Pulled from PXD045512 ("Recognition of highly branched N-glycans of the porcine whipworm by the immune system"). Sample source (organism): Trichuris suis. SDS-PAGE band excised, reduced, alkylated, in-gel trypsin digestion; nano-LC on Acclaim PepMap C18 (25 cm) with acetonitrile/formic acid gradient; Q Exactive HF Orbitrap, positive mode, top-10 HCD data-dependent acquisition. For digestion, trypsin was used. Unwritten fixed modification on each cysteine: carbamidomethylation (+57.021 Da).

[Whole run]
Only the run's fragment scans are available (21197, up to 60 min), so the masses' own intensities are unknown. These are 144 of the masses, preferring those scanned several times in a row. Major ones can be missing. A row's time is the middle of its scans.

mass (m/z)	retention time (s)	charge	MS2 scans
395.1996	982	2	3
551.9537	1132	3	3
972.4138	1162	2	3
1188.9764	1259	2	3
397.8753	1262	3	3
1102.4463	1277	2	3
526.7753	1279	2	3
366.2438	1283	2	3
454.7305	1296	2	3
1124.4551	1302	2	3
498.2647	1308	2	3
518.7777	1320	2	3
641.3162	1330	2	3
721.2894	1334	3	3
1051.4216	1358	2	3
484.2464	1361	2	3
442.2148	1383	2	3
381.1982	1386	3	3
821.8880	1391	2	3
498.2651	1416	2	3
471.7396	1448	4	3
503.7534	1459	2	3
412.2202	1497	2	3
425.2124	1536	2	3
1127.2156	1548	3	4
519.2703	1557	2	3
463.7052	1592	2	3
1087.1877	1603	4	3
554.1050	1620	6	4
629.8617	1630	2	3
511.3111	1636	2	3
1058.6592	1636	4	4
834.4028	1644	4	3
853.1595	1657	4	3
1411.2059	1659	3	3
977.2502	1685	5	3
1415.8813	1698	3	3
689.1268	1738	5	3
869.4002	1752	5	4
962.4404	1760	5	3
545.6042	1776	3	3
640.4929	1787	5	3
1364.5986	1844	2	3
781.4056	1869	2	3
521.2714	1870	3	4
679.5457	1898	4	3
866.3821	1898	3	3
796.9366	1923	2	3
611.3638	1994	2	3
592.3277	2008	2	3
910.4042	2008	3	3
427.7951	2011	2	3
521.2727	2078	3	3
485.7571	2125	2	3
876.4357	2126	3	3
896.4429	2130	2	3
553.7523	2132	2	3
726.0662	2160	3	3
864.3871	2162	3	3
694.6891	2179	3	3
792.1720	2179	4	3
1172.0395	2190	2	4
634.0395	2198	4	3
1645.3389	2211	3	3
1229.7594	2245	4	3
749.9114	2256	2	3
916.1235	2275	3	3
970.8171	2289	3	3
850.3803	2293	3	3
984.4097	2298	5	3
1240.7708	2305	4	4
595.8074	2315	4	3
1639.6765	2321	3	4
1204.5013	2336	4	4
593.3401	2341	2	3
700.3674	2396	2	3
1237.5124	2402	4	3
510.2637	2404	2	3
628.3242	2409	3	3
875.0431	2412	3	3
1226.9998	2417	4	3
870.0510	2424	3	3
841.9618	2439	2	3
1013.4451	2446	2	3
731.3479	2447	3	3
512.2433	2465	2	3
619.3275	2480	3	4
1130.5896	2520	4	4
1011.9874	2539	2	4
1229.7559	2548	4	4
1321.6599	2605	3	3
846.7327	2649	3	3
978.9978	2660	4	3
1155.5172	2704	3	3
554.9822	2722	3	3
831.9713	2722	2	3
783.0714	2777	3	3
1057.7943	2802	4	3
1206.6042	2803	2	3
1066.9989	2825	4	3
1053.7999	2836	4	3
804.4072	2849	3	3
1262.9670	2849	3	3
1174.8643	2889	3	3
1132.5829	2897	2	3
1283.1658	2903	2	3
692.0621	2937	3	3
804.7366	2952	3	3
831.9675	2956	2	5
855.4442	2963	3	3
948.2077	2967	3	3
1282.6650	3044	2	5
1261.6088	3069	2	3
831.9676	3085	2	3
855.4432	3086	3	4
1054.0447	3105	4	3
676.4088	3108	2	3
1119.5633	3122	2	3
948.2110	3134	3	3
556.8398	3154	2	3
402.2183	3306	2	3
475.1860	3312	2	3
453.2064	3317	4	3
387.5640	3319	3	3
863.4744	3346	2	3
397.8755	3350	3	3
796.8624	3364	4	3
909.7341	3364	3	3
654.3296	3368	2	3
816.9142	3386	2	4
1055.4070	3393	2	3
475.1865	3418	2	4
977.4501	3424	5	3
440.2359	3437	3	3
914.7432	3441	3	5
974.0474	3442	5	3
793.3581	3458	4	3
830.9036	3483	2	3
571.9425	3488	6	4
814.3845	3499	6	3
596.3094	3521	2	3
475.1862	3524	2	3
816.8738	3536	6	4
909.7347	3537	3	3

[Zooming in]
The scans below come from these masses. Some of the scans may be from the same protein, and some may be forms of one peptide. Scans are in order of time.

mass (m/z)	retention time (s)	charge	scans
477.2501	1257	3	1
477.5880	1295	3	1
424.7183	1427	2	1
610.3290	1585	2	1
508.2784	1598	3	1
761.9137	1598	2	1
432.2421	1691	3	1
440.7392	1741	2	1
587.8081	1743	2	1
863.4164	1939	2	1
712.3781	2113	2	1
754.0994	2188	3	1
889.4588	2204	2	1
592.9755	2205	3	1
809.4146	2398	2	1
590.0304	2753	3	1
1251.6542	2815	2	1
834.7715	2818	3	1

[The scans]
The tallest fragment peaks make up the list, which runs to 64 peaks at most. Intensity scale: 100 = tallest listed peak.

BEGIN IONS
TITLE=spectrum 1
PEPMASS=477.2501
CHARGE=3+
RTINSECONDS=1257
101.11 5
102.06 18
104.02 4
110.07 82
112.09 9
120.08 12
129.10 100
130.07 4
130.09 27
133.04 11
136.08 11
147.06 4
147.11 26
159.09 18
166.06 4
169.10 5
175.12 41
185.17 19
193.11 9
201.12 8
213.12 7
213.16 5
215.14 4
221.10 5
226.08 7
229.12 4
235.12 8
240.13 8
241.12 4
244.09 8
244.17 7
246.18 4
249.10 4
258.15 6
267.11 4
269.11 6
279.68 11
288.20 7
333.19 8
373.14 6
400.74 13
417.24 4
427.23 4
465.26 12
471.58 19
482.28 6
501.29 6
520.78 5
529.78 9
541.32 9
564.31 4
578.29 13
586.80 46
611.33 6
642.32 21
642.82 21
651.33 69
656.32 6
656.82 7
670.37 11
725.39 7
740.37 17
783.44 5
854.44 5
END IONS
Proposed sequence: KENEELENLRR
Conf.: almost certain
Source protein: DUF7164 domain-containing protein (M513_09885, A0A085LW88)
Fragment assignments: y(1) 175.12 | y(4)²⁺ 279.68 | y(6)²⁺ 400.74 | y(7)²⁺ 465.26 | y(8)²⁺ 529.78 | y(9)²⁺ 586.80 | y(10)²⁺ 651.33 | b(2) 258.15 | y(4)-NH3 541.32 | y(5)-NH3 670.37 | y(6)-NH3 783.44 | y(8)-H2O²⁺ 520.78 | y(9)-NH3²⁺ 578.29 | y(10)-H2O²⁺ 642.32 | b(2)-H2O 240.13 | b(2)-NH3 241.12 | a(1) 101.11 | precursor-NH3³⁺ 471.58 | int. ENE 373.14 | immonium E 102.06 | immonium R-NH3 112.09 | y(10)-H2O²⁺+i 642.82

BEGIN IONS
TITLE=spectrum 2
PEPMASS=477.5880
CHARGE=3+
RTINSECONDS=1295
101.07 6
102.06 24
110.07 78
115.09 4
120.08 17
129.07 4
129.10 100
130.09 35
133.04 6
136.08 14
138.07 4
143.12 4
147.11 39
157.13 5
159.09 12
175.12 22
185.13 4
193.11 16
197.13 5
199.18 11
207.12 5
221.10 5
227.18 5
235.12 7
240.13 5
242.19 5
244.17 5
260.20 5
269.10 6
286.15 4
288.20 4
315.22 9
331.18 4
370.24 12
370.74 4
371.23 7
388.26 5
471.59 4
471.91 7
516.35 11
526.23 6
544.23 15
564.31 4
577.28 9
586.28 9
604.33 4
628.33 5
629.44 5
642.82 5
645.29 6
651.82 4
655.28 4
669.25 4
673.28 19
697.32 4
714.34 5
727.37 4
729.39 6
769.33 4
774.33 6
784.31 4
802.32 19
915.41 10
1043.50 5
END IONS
Proposed sequence: EREEEELKQLK
Conf.: almost certain
Source protein: DUF7164 domain-containing protein (M513_09885, A0A085LW88)
Fragment assignments: y(1) 147.11 | y(2) 260.20 | y(3) 388.26 | y(4) 516.35 | y(5) 629.44 | y(5)²⁺ 315.22 | b(2) 286.15 | b(4) 544.23 | b(5) 673.28 | b(6) 802.32 | b(7) 915.41 | b(8) 1043.50 | b(9)²⁺ 586.28 | b(10)²⁺ 642.82 | y(1)-H2O 129.10 | y(1)-NH3 130.09 | y(2)-H2O 242.19 | y(3)-H2O 370.24 | y(3)-NH3 371.23 | y(6)-H2O²⁺ 370.74 | b(4)-H2O 526.23 | b(5)-H2O 655.28 | b(6)-H2O 784.31 | b(9)-H2O²⁺ 577.28 | a(1) 102.06 | a(5) 645.29 | a(6) 774.33 | precursor-H2O³⁺ 471.59 | precursor-NH3³⁺ 471.91 | immonium Q 101.07

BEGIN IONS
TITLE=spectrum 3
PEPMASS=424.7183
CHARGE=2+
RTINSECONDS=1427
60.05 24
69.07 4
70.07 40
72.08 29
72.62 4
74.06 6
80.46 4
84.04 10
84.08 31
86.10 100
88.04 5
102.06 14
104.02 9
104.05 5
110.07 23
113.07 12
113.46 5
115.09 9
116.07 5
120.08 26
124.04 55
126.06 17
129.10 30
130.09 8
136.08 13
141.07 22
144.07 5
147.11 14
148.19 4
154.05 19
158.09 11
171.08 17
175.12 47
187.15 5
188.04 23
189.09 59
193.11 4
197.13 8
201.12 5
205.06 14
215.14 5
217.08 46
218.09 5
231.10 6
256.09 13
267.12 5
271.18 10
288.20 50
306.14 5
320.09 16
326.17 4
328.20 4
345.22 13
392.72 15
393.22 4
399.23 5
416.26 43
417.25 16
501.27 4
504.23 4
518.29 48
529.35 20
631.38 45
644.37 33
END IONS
Proposed sequence: GM(ox)DIAGLR
Conf.: almost certain
Source protein: DUF7164 domain-containing protein (M513_09885, A0A085LW88)
Fragment assignments: y(1) 175.12 | y(2) 288.20 | y(3) 345.22 | y(4) 416.26 | y(5) 529.35 | y(6) 644.37 | b(2) 205.06 | b(3) 320.09 | y(1)-NH3 158.09 | y(2)-NH3 271.18 | y(3)-NH3 328.20 | y(4)-NH3 399.23 | b(2)-CH4SO 141.07 | b(3)-CH4SO 256.09 | precursor-CH4SO²⁺ 392.72 | immonium L/I 86.10 | immonium D 88.04 | immonium M 104.05

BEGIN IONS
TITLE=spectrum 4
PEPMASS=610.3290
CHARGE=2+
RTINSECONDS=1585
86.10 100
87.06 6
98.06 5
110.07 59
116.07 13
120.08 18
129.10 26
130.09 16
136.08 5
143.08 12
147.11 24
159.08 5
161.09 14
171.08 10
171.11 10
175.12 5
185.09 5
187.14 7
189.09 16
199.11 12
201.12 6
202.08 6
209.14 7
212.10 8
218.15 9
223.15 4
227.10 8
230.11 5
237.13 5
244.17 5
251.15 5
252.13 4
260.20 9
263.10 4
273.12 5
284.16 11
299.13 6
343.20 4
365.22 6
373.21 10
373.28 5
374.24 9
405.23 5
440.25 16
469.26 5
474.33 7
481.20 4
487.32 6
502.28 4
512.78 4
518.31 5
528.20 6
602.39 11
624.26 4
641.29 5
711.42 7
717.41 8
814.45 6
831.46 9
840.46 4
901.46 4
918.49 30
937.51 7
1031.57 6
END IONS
Proposed sequence: STISNDGATILK
Conf.: almost certain
Source protein: T-complex protein 1 subunit eta (M513_06116, A0A085M704)
Fragment assignments: y(1) 147.11 | y(2) 260.20 | y(3) 373.28 | y(4) 474.33 | y(6) 602.39 | y(7) 717.41 | y(8) 831.46 | y(9) 918.49 | y(10) 1031.57 | b(2) 189.09 | y(1)-H2O 129.10 | y(1)-NH3 130.09 | y(9)-NH3 901.46 | b(2)-H2O 171.08 | b(3)-H2O 284.16 | a(2) 161.09 | int. IS 201.12 | int. SN 202.08 | int. GAT-H2O 212.10 | int. GAT 230.11 | int. GATI 343.20 | immonium L/I 86.10 | immonium N 87.06

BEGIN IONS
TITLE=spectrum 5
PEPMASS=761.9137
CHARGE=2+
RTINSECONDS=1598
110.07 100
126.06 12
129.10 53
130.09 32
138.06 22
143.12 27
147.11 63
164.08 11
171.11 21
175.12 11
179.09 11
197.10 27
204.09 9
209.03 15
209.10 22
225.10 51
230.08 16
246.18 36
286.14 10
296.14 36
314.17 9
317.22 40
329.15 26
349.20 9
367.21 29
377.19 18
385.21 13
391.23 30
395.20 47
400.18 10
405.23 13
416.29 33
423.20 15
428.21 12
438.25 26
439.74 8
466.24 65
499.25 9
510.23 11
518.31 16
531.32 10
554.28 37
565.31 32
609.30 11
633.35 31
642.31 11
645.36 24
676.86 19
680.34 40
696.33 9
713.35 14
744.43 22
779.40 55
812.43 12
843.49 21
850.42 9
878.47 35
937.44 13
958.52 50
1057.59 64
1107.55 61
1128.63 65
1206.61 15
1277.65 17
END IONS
Proposed sequence: AVSHAVDVVNDVAVK
Conf.: almost certain
Source protein: T-complex protein 1 subunit eta (M513_06116, A0A085M704)
Fragment assignments: y(1) 147.11 | y(2) 246.18 | y(3) 317.22 | y(4) 416.29 | y(5) 531.32 | y(6) 645.36 | y(7) 744.43 | y(8) 843.49 | y(9) 958.52 | y(10) 1057.59 | y(11) 1128.63 | y(12)²⁺ 633.35 | y(13)²⁺ 676.86 | b(2) 171.11 | b(4) 395.20 | b(5) 466.24 | b(6) 565.31 | b(7) 680.34 | b(8) 779.40 | b(9) 878.47 | b(9)²⁺ 439.74 | b(11) 1107.55 | b(11)²⁺ 554.28 | b(12) 1206.61 | b(13) 1277.65 | y(1)-H2O 129.10 | y(1)-NH3 130.09 | b(4)-H2O 377.19 | a(2) 143.12 | a(4) 367.21 | a(5) 438.25 | int. SH-CO 197.10 | int. HA 209.10 | int. SH 225.10 | int. ND 230.08 | int. AVD 286.14 | int. SHA 296.14 | int. VDV 314.17 | int. VND 329.15 | int. AVDV 385.21 | int. NDVA 400.18 | int. HAVD 423.20 | int. DVVN 428.21 | immonium H 110.07

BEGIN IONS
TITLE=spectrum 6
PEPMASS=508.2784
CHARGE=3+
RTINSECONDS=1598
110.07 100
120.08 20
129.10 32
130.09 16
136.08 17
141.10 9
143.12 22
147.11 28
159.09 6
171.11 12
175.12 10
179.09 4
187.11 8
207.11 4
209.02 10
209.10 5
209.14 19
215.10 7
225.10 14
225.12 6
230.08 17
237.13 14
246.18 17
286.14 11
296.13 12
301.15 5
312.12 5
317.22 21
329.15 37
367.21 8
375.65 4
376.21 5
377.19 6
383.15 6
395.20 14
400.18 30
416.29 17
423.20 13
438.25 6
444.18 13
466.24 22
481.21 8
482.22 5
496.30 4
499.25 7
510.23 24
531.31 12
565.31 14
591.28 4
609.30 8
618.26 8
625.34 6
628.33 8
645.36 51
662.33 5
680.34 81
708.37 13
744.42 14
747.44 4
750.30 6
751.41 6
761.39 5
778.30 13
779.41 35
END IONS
The same neutral mass as scan 5, at another charge and at about the same time. Recurring here: scan 5's b(8), y(1), y(2), y(3), y(4), y(5), y(6) and y(7).
Proposed sequence: AVSHAVDVVNDVAVK
Conf.: almost certain
Source protein: T-complex protein 1 subunit eta (M513_06116, A0A085M704)
Fragment assignments: y(1) 147.11 | y(2) 246.18 | y(3) 317.22 | y(4) 416.29 | y(5) 531.31 | y(6) 645.36 | y(7) 744.42 | b(2) 171.11 | b(4) 395.20 | b(5) 466.24 | b(6) 565.31 | b(7) 680.34 | b(8) 779.41 | y(1)-H2O 129.10 | y(1)-NH3 130.09 | y(6)-NH3 628.33 | b(4)-H2O 377.19 | b(7)-H2O 662.33 | b(8)-H2O 761.39 | a(2) 143.12 | a(4) 367.21 | a(5) 438.25 | a(8) 751.41 | int. VS 187.11 | int. HA 209.10 | int. VD 215.10 | int. SH 225.10 | int. ND 230.08 | int. AVD 286.14 | int. SHA 296.13 | int. VND 329.15 | int. NDVA 400.18 | int. HAVD 423.20 | immonium H 110.07

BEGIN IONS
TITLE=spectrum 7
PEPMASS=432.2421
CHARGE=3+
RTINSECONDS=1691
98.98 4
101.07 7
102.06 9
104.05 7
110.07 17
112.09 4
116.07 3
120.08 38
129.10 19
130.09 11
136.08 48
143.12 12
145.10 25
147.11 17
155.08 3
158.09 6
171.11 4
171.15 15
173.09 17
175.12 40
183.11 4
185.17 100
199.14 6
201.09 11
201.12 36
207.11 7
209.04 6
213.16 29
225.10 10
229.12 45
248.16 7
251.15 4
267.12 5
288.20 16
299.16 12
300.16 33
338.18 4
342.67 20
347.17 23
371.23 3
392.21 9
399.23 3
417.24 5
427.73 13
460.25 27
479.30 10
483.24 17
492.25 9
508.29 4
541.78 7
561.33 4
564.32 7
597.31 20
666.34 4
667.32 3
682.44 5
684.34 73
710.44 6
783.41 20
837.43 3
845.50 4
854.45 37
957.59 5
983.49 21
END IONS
Proposed sequence: LVVEAVSHLGDR
Conf.: almost certain
Source protein: T-complex protein 1 subunit eta (M513_06116, A0A085M704)
Fragment assignments: y(1) 175.12 | y(3) 347.17 | y(4) 460.25 | y(5) 597.31 | y(5)²⁺ 299.16 | y(6) 684.34 | y(6)²⁺ 342.67 | y(7) 783.41 | y(7)²⁺ 392.21 | y(8) 854.45 | y(8)²⁺ 427.73 | y(9) 983.49 | y(9)²⁺ 492.25 | y(10)²⁺ 541.78 | b(2) 213.16 | y(1)-NH3 158.09 | y(6)-H2O 666.34 | y(6)-NH3 667.32 | y(8)-NH3 837.43 | y(9)-H2O²⁺ 483.24 | a(2) 185.17 | int. AV-CO 143.12 | int. AV 171.11 | int. VV-CO 171.15 | int. EA-CO 173.09 | int. VV 199.14 | int. EA 201.09 | int. VE-CO 201.12 | int. SH 225.10 | int. VE 229.12 | int. HL 251.15 | int. VEA 300.16 | int. SHL 338.18 | immonium E 102.06 | immonium H 110.07 | immonium R-NH3 112.09

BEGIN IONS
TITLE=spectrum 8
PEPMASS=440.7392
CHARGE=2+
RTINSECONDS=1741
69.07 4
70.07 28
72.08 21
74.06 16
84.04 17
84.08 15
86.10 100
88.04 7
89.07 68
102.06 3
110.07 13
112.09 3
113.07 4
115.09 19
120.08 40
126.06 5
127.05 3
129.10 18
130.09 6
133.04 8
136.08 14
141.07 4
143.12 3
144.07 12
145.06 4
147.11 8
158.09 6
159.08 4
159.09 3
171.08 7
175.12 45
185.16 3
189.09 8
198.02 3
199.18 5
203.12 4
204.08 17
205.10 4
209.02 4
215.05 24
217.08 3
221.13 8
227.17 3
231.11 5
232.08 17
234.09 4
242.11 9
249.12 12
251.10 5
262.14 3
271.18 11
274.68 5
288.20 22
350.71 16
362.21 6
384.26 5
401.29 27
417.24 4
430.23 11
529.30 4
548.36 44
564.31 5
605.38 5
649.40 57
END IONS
Proposed sequence: ACTFLLR
Conf.: almost certain
Source protein: T-complex protein 1 subunit eta (M513_06116, A0A085M704)
Fragment assignments: y(1) 175.12 | y(2) 288.20 | y(3) 401.29 | y(4) 548.36 | y(4)²⁺ 274.68 | y(5) 649.40 | b(2) 232.08 | y(1)-NH3 158.09 | y(2)-NH3 271.18 | y(3)-NH3 384.26 | a(2) 204.08 | int. LL-CO 199.18 | int. TF-CO 221.13 | int. LL 227.17 | int. TF-H2O 231.11 | int. TF 249.12 | int. TFL 362.21 | immonium T 74.06 | immonium L/I 86.10 | immonium R-NH3 112.09 | immonium F 120.08 | immonium C(cam) 133.04

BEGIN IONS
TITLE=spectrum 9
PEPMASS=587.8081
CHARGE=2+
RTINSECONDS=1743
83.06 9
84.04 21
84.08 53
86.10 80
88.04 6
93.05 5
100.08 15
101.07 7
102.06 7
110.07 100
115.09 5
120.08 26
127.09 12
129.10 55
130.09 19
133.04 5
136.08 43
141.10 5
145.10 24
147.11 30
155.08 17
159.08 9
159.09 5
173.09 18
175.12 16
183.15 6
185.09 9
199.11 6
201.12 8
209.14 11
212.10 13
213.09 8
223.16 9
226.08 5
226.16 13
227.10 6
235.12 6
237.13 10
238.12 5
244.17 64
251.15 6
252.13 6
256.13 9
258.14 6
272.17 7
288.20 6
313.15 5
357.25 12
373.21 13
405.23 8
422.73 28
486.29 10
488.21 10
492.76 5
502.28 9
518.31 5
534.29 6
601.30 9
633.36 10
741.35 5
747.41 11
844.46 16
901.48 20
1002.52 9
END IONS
Proposed sequence: ATTGPNFELPK
Conf.: almost certain
Source protein: DUF7164 domain-containing protein (M513_09885, A0A085LW88)
Fragment assignments: y(1) 147.11 | y(2) 244.17 | y(3) 357.25 | y(4) 486.29 | y(5) 633.36 | y(6) 747.41 | y(7) 844.46 | y(7)²⁺ 422.73 | y(8) 901.48 | y(9) 1002.52 | b(2) 173.09 | y(1)-H2O 129.10 | y(1)-NH3 130.09 | y(2)-H2O 226.16 | y(9)-H2O²⁺ 492.76 | b(2)-H2O 155.08 | b(3)-H2O 256.13 | b(4)-H2O 313.15 | a(2) 145.10 | int. TG 159.08 | int. PN 212.10 | int. PNFE 488.21 | int. PNFEL 601.30 | immonium E-H2O 84.04 | immonium K-NH3 84.08 | immonium L/I 86.10 | immonium E 102.06 | immonium F 120.08

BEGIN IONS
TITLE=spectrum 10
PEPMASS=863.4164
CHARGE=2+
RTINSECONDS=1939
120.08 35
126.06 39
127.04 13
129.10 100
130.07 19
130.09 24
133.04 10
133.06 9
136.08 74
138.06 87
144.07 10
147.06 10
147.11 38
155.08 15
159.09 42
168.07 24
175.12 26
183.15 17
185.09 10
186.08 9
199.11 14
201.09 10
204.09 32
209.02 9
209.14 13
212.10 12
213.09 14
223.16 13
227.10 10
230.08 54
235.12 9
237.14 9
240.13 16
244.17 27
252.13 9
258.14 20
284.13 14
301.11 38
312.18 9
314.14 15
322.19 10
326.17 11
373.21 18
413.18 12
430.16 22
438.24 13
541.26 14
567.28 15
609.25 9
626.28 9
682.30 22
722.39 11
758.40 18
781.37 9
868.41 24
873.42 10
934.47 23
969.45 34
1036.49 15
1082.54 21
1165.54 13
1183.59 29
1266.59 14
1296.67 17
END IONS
Proposed sequence: DNAELTLTSVDEYQK
Conf.: almost certain
Source protein: T-complex protein 1 subunit eta (M513_06116, A0A085M704)
Fragment assignments: y(1) 147.11 | y(3) 438.24 | y(4) 567.28 | y(5) 682.30 | y(6) 781.37 | y(7) 868.41 | y(8) 969.45 | y(9) 1082.54 | y(10) 1183.59 | y(11) 1296.67 | b(2) 230.08 | b(3) 301.11 | b(4) 430.16 | y(1)-H2O 129.10 | y(1)-NH3 130.09 | y(2)-NH3 258.14 | b(6)-H2O 626.28 | immonium Y 136.08

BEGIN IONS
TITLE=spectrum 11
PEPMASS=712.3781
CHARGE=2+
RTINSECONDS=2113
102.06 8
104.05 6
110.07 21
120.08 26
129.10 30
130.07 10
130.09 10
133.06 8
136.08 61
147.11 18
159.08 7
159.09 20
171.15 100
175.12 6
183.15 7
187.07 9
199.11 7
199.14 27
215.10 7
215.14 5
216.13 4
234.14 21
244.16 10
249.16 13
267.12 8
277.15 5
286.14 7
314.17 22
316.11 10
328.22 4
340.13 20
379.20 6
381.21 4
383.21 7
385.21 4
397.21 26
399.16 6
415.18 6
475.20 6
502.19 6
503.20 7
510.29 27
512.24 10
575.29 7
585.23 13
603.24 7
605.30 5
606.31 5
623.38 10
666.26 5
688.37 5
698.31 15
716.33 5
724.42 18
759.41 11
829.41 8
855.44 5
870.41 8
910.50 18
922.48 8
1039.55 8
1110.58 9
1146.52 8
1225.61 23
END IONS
Proposed sequence: VVDAEWTILYSK
Conf.: almost certain
Source protein: T-complex protein 1 subunit eta (M513_06116, A0A085M704)
Fragment assignments: y(1) 147.11 | y(2) 234.14 | y(3) 397.21 | y(4) 510.29 | y(5) 623.38 | y(6) 724.42 | y(7) 910.50 | y(8) 1039.55 | y(9) 1110.58 | y(10) 1225.61 | b(2) 199.14 | b(3) 314.17 | b(4) 385.21 | y(1)-H2O 129.10 | y(1)-NH3 130.09 | y(2)-H2O 216.13 | a(2) 171.15 | int. DA-CO 159.08 | int. DA 187.07 | int. VD 215.10 | int. TI 215.14 | int. LY-CO 249.16 | int. LY 277.15 | int. VDA 286.14 | int. DAE 316.11 | int. TIL 328.22 | int. VDAE 415.18 | int. DAEW 502.19 | immonium E 102.06 | immonium Y 136.08 | immonium W 159.09

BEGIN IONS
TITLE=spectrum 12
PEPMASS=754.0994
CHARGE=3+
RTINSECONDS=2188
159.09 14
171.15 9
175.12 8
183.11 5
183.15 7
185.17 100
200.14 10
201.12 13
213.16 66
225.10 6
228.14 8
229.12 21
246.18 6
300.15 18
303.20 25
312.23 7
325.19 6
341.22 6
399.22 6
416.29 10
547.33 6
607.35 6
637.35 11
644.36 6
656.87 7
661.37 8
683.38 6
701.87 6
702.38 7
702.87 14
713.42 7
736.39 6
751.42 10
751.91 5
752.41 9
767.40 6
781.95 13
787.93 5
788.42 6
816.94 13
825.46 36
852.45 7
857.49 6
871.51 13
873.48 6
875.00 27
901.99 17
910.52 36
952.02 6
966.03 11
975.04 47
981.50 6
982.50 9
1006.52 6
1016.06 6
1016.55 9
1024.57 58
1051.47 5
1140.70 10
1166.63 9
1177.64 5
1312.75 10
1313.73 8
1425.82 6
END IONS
Relative to scan 7, the neutral mass is about 965.57 Da heavier. Shared peaks include that scan's b(2). Moved by the same mass, divided by the ion's charge: that scan's y(1) to 1140.70 (y(10) here), y(3) to 1312.75 (y(12) here), y(4) to 1425.82 (y(13) here), y(5)²⁺ to 781.95 (y(14)²⁺ here), y(6)²⁺ to 825.46 (y(15)²⁺ here).
Proposed sequence: LVVEAVSHLGDRLPLNMIGVK
Conf.: almost certain
Source protein: T-complex protein 1 subunit eta (M513_06116, A0A085M704)
Fragment assignments: y(2) 246.18 | y(3) 303.20 | y(4) 416.29 | y(5) 547.33 | y(6) 661.37 | y(8) 871.51 | y(10) 1140.70 | y(12) 1312.75 | y(12)²⁺ 656.87 | y(13) 1425.82 | y(13)²⁺ 713.42 | y(14)²⁺ 781.95 | y(15)²⁺ 825.46 | y(16)²⁺ 875.00 | y(17)²⁺ 910.52 | y(18)²⁺ 975.04 | y(19)²⁺ 1024.57 | y(19)³⁺ 683.38 | b(2) 213.16 | b(3) 312.23 | b(16)²⁺ 857.49 | y(18)-H2O²⁺ 966.03 | y(19)-NH3²⁺ 1016.06 | a(2) 185.17 | int. LN-CO 200.14 | int. VE-CO 201.12 | int. SH 225.10 | int. LN 228.14 | int. VE 229.12 | int. VEA 300.15 | int. PLN 325.19 | int. VVEA 399.22 | y(19)-NH3²⁺+i 1016.55

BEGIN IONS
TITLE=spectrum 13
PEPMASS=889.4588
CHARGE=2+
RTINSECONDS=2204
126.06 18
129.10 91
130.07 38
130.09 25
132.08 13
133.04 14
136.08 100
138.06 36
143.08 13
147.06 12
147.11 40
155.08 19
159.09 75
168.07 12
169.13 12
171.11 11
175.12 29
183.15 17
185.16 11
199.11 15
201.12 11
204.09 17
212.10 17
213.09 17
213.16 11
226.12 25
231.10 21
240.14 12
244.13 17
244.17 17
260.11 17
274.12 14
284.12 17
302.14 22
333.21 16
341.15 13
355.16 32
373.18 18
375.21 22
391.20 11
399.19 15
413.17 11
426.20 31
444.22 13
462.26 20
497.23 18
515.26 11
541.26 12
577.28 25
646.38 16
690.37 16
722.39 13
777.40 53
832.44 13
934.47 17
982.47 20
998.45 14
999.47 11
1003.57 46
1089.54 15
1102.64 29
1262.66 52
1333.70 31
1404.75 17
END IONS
Proposed sequence: AATEAACVILSIDESVK at M+1
Conf.: almost certain
Source protein: T-complex protein 1 subunit eta (M513_06116, A0A085M704)
Fragment assignments: y(1) 147.11 | y(3) 333.21 | y(4) 462.26 | y(5) 577.28 | y(6) 690.37 | y(7) 777.40 | y(9) 1003.57 | y(10) 1102.64 | y(11) 1262.66 | y(12) 1333.70 | y(13) 1404.75 | b(2) 143.08 | b(3) 244.13 | b(4) 373.18 | b(5) 444.22 | y(1)-H2O 129.10 | y(1)-NH3 130.09 | b(3)-H2O 226.12 | b(4)-H2O 355.16 | b(5)-H2O 426.20 | b(6)-H2O 497.23 | int. ATE-H2O 284.12 | int. ATE 302.14 | immonium C(cam) 133.04

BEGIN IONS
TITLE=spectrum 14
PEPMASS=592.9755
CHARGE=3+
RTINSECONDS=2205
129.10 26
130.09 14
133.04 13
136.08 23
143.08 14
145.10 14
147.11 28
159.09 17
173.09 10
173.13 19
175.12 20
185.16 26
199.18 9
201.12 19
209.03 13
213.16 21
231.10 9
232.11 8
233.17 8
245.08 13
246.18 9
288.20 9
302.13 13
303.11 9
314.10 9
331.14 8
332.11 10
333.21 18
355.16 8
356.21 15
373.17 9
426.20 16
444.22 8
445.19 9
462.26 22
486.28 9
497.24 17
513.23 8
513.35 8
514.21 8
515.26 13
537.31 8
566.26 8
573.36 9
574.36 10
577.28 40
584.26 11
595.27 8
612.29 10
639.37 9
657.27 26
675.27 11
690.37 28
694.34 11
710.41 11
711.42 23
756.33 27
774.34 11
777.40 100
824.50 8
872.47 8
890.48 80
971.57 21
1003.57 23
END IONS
Proposed sequence: AATEAACVILSIDESVK
Conf.: almost certain
Source protein: T-complex protein 1 subunit eta (M513_06116, A0A085M704)
Fragment assignments: y(1) 147.11 | y(2) 246.18 | y(3) 333.21 | y(4) 462.26 | y(5) 577.28 | y(6) 690.37 | y(7) 777.40 | y(8) 890.48 | y(9) 1003.57 | b(2) 143.08 | b(8) 774.34 | y(1)-H2O 129.10 | y(1)-NH3 130.09 | y(8)-H2O 872.47 | b(4)-H2O 355.16 | b(5)-H2O 426.20 | b(6)-H2O 497.24 | b(7)-H2O 657.27 | b(8)-H2O 756.33 | int. AT-CO 145.10 | int. AT 173.09 | int. LS-CO 173.13 | int. VI-CO 185.16 | int. LS 201.12 | int. VI 213.16 | int. TE 231.10 | int. DE 245.08 | int. ATE 302.13 | int. AAC 303.11 | int. DES-H2O 314.10 | int. ACV 331.14 | int. DES 332.11 | immonium C(cam) 133.04

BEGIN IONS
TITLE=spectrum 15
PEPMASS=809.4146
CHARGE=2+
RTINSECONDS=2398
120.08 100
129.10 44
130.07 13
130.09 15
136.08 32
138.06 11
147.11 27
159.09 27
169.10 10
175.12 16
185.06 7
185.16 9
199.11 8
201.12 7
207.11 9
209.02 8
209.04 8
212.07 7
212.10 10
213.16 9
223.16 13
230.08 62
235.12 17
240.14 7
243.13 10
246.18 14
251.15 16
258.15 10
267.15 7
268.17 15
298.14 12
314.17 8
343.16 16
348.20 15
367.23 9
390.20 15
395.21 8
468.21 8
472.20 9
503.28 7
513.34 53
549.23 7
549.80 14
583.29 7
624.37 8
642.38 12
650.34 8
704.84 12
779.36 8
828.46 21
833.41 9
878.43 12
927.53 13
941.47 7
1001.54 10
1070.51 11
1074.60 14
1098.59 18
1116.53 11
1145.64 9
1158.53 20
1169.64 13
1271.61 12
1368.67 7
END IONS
Proposed sequence: DNLEAFVWEPAVVK at M+1
Conf.: almost certain
Source protein: T-complex protein 1 subunit eta (M513_06116, A0A085M704)
Fragment assignments: y(1) 147.11 | y(2) 246.18 | y(5) 513.34 | y(6) 642.38 | y(7) 828.46 | y(8) 927.53 | y(9) 1074.60 | y(10) 1145.64 | b(2) 230.08 | b(3) 343.16 | b(4) 472.20 | y(1)-H2O 129.10 | y(1)-NH3 130.09 | y(6)-H2O 624.37 | b(2)-H2O 212.07 | int. PA 169.10 | int. LE 243.13 | int. PAV 268.17 | int. EPA 298.14 | int. LEA 314.17 | int. PAVV 367.23 | immonium F 120.08 | immonium W 159.09

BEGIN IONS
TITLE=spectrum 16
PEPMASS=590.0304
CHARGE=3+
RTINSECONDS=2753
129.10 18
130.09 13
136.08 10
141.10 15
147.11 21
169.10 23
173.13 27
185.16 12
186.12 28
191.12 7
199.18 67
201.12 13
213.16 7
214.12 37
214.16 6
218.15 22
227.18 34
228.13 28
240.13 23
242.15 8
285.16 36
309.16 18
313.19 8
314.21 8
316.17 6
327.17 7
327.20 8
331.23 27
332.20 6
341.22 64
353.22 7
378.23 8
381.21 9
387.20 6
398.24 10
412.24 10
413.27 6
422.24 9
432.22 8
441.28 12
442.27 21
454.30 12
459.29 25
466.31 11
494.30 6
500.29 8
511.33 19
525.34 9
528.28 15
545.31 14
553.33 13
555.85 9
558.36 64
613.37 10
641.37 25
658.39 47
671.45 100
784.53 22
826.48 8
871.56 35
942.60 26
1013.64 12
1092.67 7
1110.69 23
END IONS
Proposed sequence: LLNVAFPAASILVQLAK
Conf.: almost certain
Source protein: T-complex protein 1 subunit eta (M513_06116, A0A085M704)
Fragment assignments: y(1) 147.11 | y(2) 218.15 | y(3) 331.23 | y(4) 459.29 | y(5) 558.36 | y(6) 671.45 | y(7) 784.53 | y(8) 871.56 | y(9) 942.60 | y(10) 1013.64 | y(11) 1110.69 | y(11)²⁺ 555.85 | b(2) 227.18 | b(3) 341.22 | b(5) 511.33 | b(6) 658.39 | b(8) 826.48 | y(1)-H2O 129.10 | y(1)-NH3 130.09 | y(2)-NH3 201.12 | y(3)-NH3 314.21 | y(4)-H2O 441.28 | y(4)-NH3 442.27 | y(11)-H2O 1092.67 | b(5)-NH3 494.30 | b(6)-NH3 641.37 | a(2) 199.18 | int. PA-CO 141.10 | int. PA 169.10 | int. LV-CO 185.16 | int. NV-CO 186.12 | int. LV 213.16 | int. NV 214.12 | int. QL-CO 214.16 | int. LN 228.13 | int. PAA 240.13 | int. QL 242.15 | int. NVA 285.16 | int. QLA 313.19 | int. AFP 316.17 | int. PAAS 327.17 | int. LNV 327.20 | int. AFPA 387.20 | int. LNVA 398.24 | int. NVAF 432.22 | int. ILVQ 454.30 | int. PAASIL 553.33

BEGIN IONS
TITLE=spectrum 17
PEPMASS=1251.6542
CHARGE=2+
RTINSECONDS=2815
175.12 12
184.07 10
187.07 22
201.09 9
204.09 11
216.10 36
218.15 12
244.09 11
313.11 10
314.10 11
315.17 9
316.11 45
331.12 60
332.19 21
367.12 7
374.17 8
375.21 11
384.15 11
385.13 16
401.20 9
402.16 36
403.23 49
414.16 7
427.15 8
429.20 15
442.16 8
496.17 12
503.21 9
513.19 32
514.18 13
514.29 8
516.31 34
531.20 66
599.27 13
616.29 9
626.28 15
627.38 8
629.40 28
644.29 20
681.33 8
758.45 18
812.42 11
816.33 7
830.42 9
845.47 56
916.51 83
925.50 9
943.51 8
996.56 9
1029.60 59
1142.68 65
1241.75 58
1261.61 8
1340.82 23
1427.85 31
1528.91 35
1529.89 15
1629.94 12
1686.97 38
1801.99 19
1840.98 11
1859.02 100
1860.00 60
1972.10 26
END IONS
Proposed sequence: SQDAEIGDGTTSVVLLASELLANAK
Conf.: almost certain
Source protein: T-complex protein 1 subunit eta (M513_06116, A0A085M704)
Fragment assignments: y(2) 218.15 | y(3) 332.19 | y(4) 403.23 | y(5) 516.31 | y(6) 629.40 | y(7) 758.45 | y(8) 845.47 | y(9) 916.51 | y(10) 1029.60 | y(11) 1142.68 | y(12) 1241.75 | y(13) 1340.82 | y(14) 1427.85 | y(15) 1528.91 | y(16) 1629.94 | y(17) 1686.97 | y(18) 1801.99 | y(19) 1859.02 | y(20) 1972.10 | b(2) 216.10 | b(3) 331.12 | b(4) 402.16 | b(5) 531.20 | b(6) 644.29 | b(8) 816.33 | y(3)-NH3 315.17 | b(3)-H2O 313.11 | b(3)-NH3 314.10 | b(4)-H2O 384.15 | b(4)-NH3 385.13 | b(5)-H2O 513.19 | b(5)-NH3 514.18 | b(6)-H2O 626.28 | a(4) 374.17 | a(5) 503.21 | a(6) 616.29 | int. DA 187.07 | int. AE 201.09 | int. QD 244.09 | int. DAE 316.11 | int. LASE 401.20 | int. DAEI 429.20

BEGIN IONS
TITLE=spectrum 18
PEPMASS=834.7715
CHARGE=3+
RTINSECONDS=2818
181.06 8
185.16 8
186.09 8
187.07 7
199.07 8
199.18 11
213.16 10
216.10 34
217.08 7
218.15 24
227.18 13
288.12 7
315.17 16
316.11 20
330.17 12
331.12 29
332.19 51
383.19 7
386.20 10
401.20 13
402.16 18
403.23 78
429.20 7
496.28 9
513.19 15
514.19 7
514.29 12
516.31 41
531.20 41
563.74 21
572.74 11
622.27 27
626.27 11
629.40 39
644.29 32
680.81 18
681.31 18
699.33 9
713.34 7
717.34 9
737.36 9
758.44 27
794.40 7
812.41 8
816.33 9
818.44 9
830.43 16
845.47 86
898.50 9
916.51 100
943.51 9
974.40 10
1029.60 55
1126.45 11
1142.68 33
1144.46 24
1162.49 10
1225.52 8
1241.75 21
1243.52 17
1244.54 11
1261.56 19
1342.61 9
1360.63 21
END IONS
The same neutral mass as scan 17, at another charge and at about the same time. Shared peaks include that scan's y(5), y(6), y(7), y(8), y(9), y(10), y(11) and y(12).
Proposed sequence: SQDAEIGDGTTSVVLLASELLANAK
Conf.: almost certain
Source protein: T-complex protein 1 subunit eta (M513_06116, A0A085M704)
Fragment assignments: y(2) 218.15 | y(3) 332.19 | y(4) 403.23 | y(5) 516.31 | y(6) 629.40 | y(7) 758.44 | y(8) 845.47 | y(9) 916.51 | y(10) 1029.60 | y(11) 1142.68 | y(12) 1241.75 | b(2) 216.10 | b(3) 331.12 | b(4) 402.16 | b(5) 531.20 | b(6) 644.29 | b(8) 816.33 | b(10) 974.40 | b(12) 1162.49 | b(13) 1261.56 | b(14) 1360.63 | y(3)-NH3 315.17 | y(4)-NH3 386.20 | y(9)-H2O 898.50 | b(2)-NH3 199.07 | b(5)-H2O 513.19 | b(6)-H2O 626.27 | b(14)-H2O 1342.61 | int. VL-CO 185.16 | int. AN 186.09 | int. DA 187.07 | int. LL-CO 199.18 | int. VL 213.16 | int. SE 217.08 | int. LL 227.18 | int. ASE 288.12 | int. DAE 316.11 | int. SEL 330.17 | int. LASE 401.20 | int. DAEI 429.20

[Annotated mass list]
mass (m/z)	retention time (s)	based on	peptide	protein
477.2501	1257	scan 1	KENEELENLRR	DUF7164 domain-containing protein (A0A085LW88)
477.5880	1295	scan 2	EREEEELKQLK	DUF7164 domain-containing protein (A0A085LW88)
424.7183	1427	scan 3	GM(ox)DIAGLR	DUF7164 domain-containing protein (A0A085LW88)
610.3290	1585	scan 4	STISNDGATILK	T-complex protein 1 subunit eta (A0A085M704)
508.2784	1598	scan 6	AVSHAVDVVNDVAVK	T-complex protein 1 subunit eta (A0A085M704)
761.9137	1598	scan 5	AVSHAVDVVNDVAVK	T-complex protein 1 subunit eta (A0A085M704)
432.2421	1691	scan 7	LVVEAVSHLGDR	T-complex protein 1 subunit eta (A0A085M704)
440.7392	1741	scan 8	ACTFLLR	T-complex protein 1 subunit eta (A0A085M704)
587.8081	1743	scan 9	ATTGPNFELPK	DUF7164 domain-containing protein (A0A085LW88)
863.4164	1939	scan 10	DNAELTLTSVDEYQK	T-complex protein 1 subunit eta (A0A085M704)
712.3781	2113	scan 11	VVDAEWTILYSK	T-complex protein 1 subunit eta (A0A085M704)
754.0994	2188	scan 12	LVVEAVSHLGDRLPLNMIGVK	T-complex protein 1 subunit eta (A0A085M704)
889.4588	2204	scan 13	AATEAACVILSIDESVK at M+1	T-complex protein 1 subunit eta (A0A085M704)
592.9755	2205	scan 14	AATEAACVILSIDESVK	T-complex protein 1 subunit eta (A0A085M704)
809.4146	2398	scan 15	DNLEAFVWEPAVVK at M+1	T-complex protein 1 subunit eta (A0A085M704)
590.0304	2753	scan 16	LLNVAFPAASILVQLAK	T-complex protein 1 subunit eta (A0A085M704)
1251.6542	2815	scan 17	SQDAEIGDGTTSVVLLASELLANAK	T-complex protein 1 subunit eta (A0A085M704)
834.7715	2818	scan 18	SQDAEIGDGTTSVVLLASELLANAK	T-complex protein 1 subunit eta (A0A085M704)

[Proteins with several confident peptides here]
- Scans 1, 2, 3 and 9: 4 peptides of DUF7164 domain-containing protein (M513_09885, A0A085LW88). These scans cover residues 418-428, 490-500, 547-554 and 739-749 of its 1925 residues.
- Scans 4, 5, 6, 7, 8, 10, 11, 12, 13, 14, 15, 16, 17 and 18: 11 peptides of T-complex protein 1 subunit eta (M513_06116, A0A085M704). These scans cover residues 967-1020, 1039-1053, 1088-1108, 1161-1187, 1279-1285, 1396-1409 and 1415-1431 of its 1441 residues.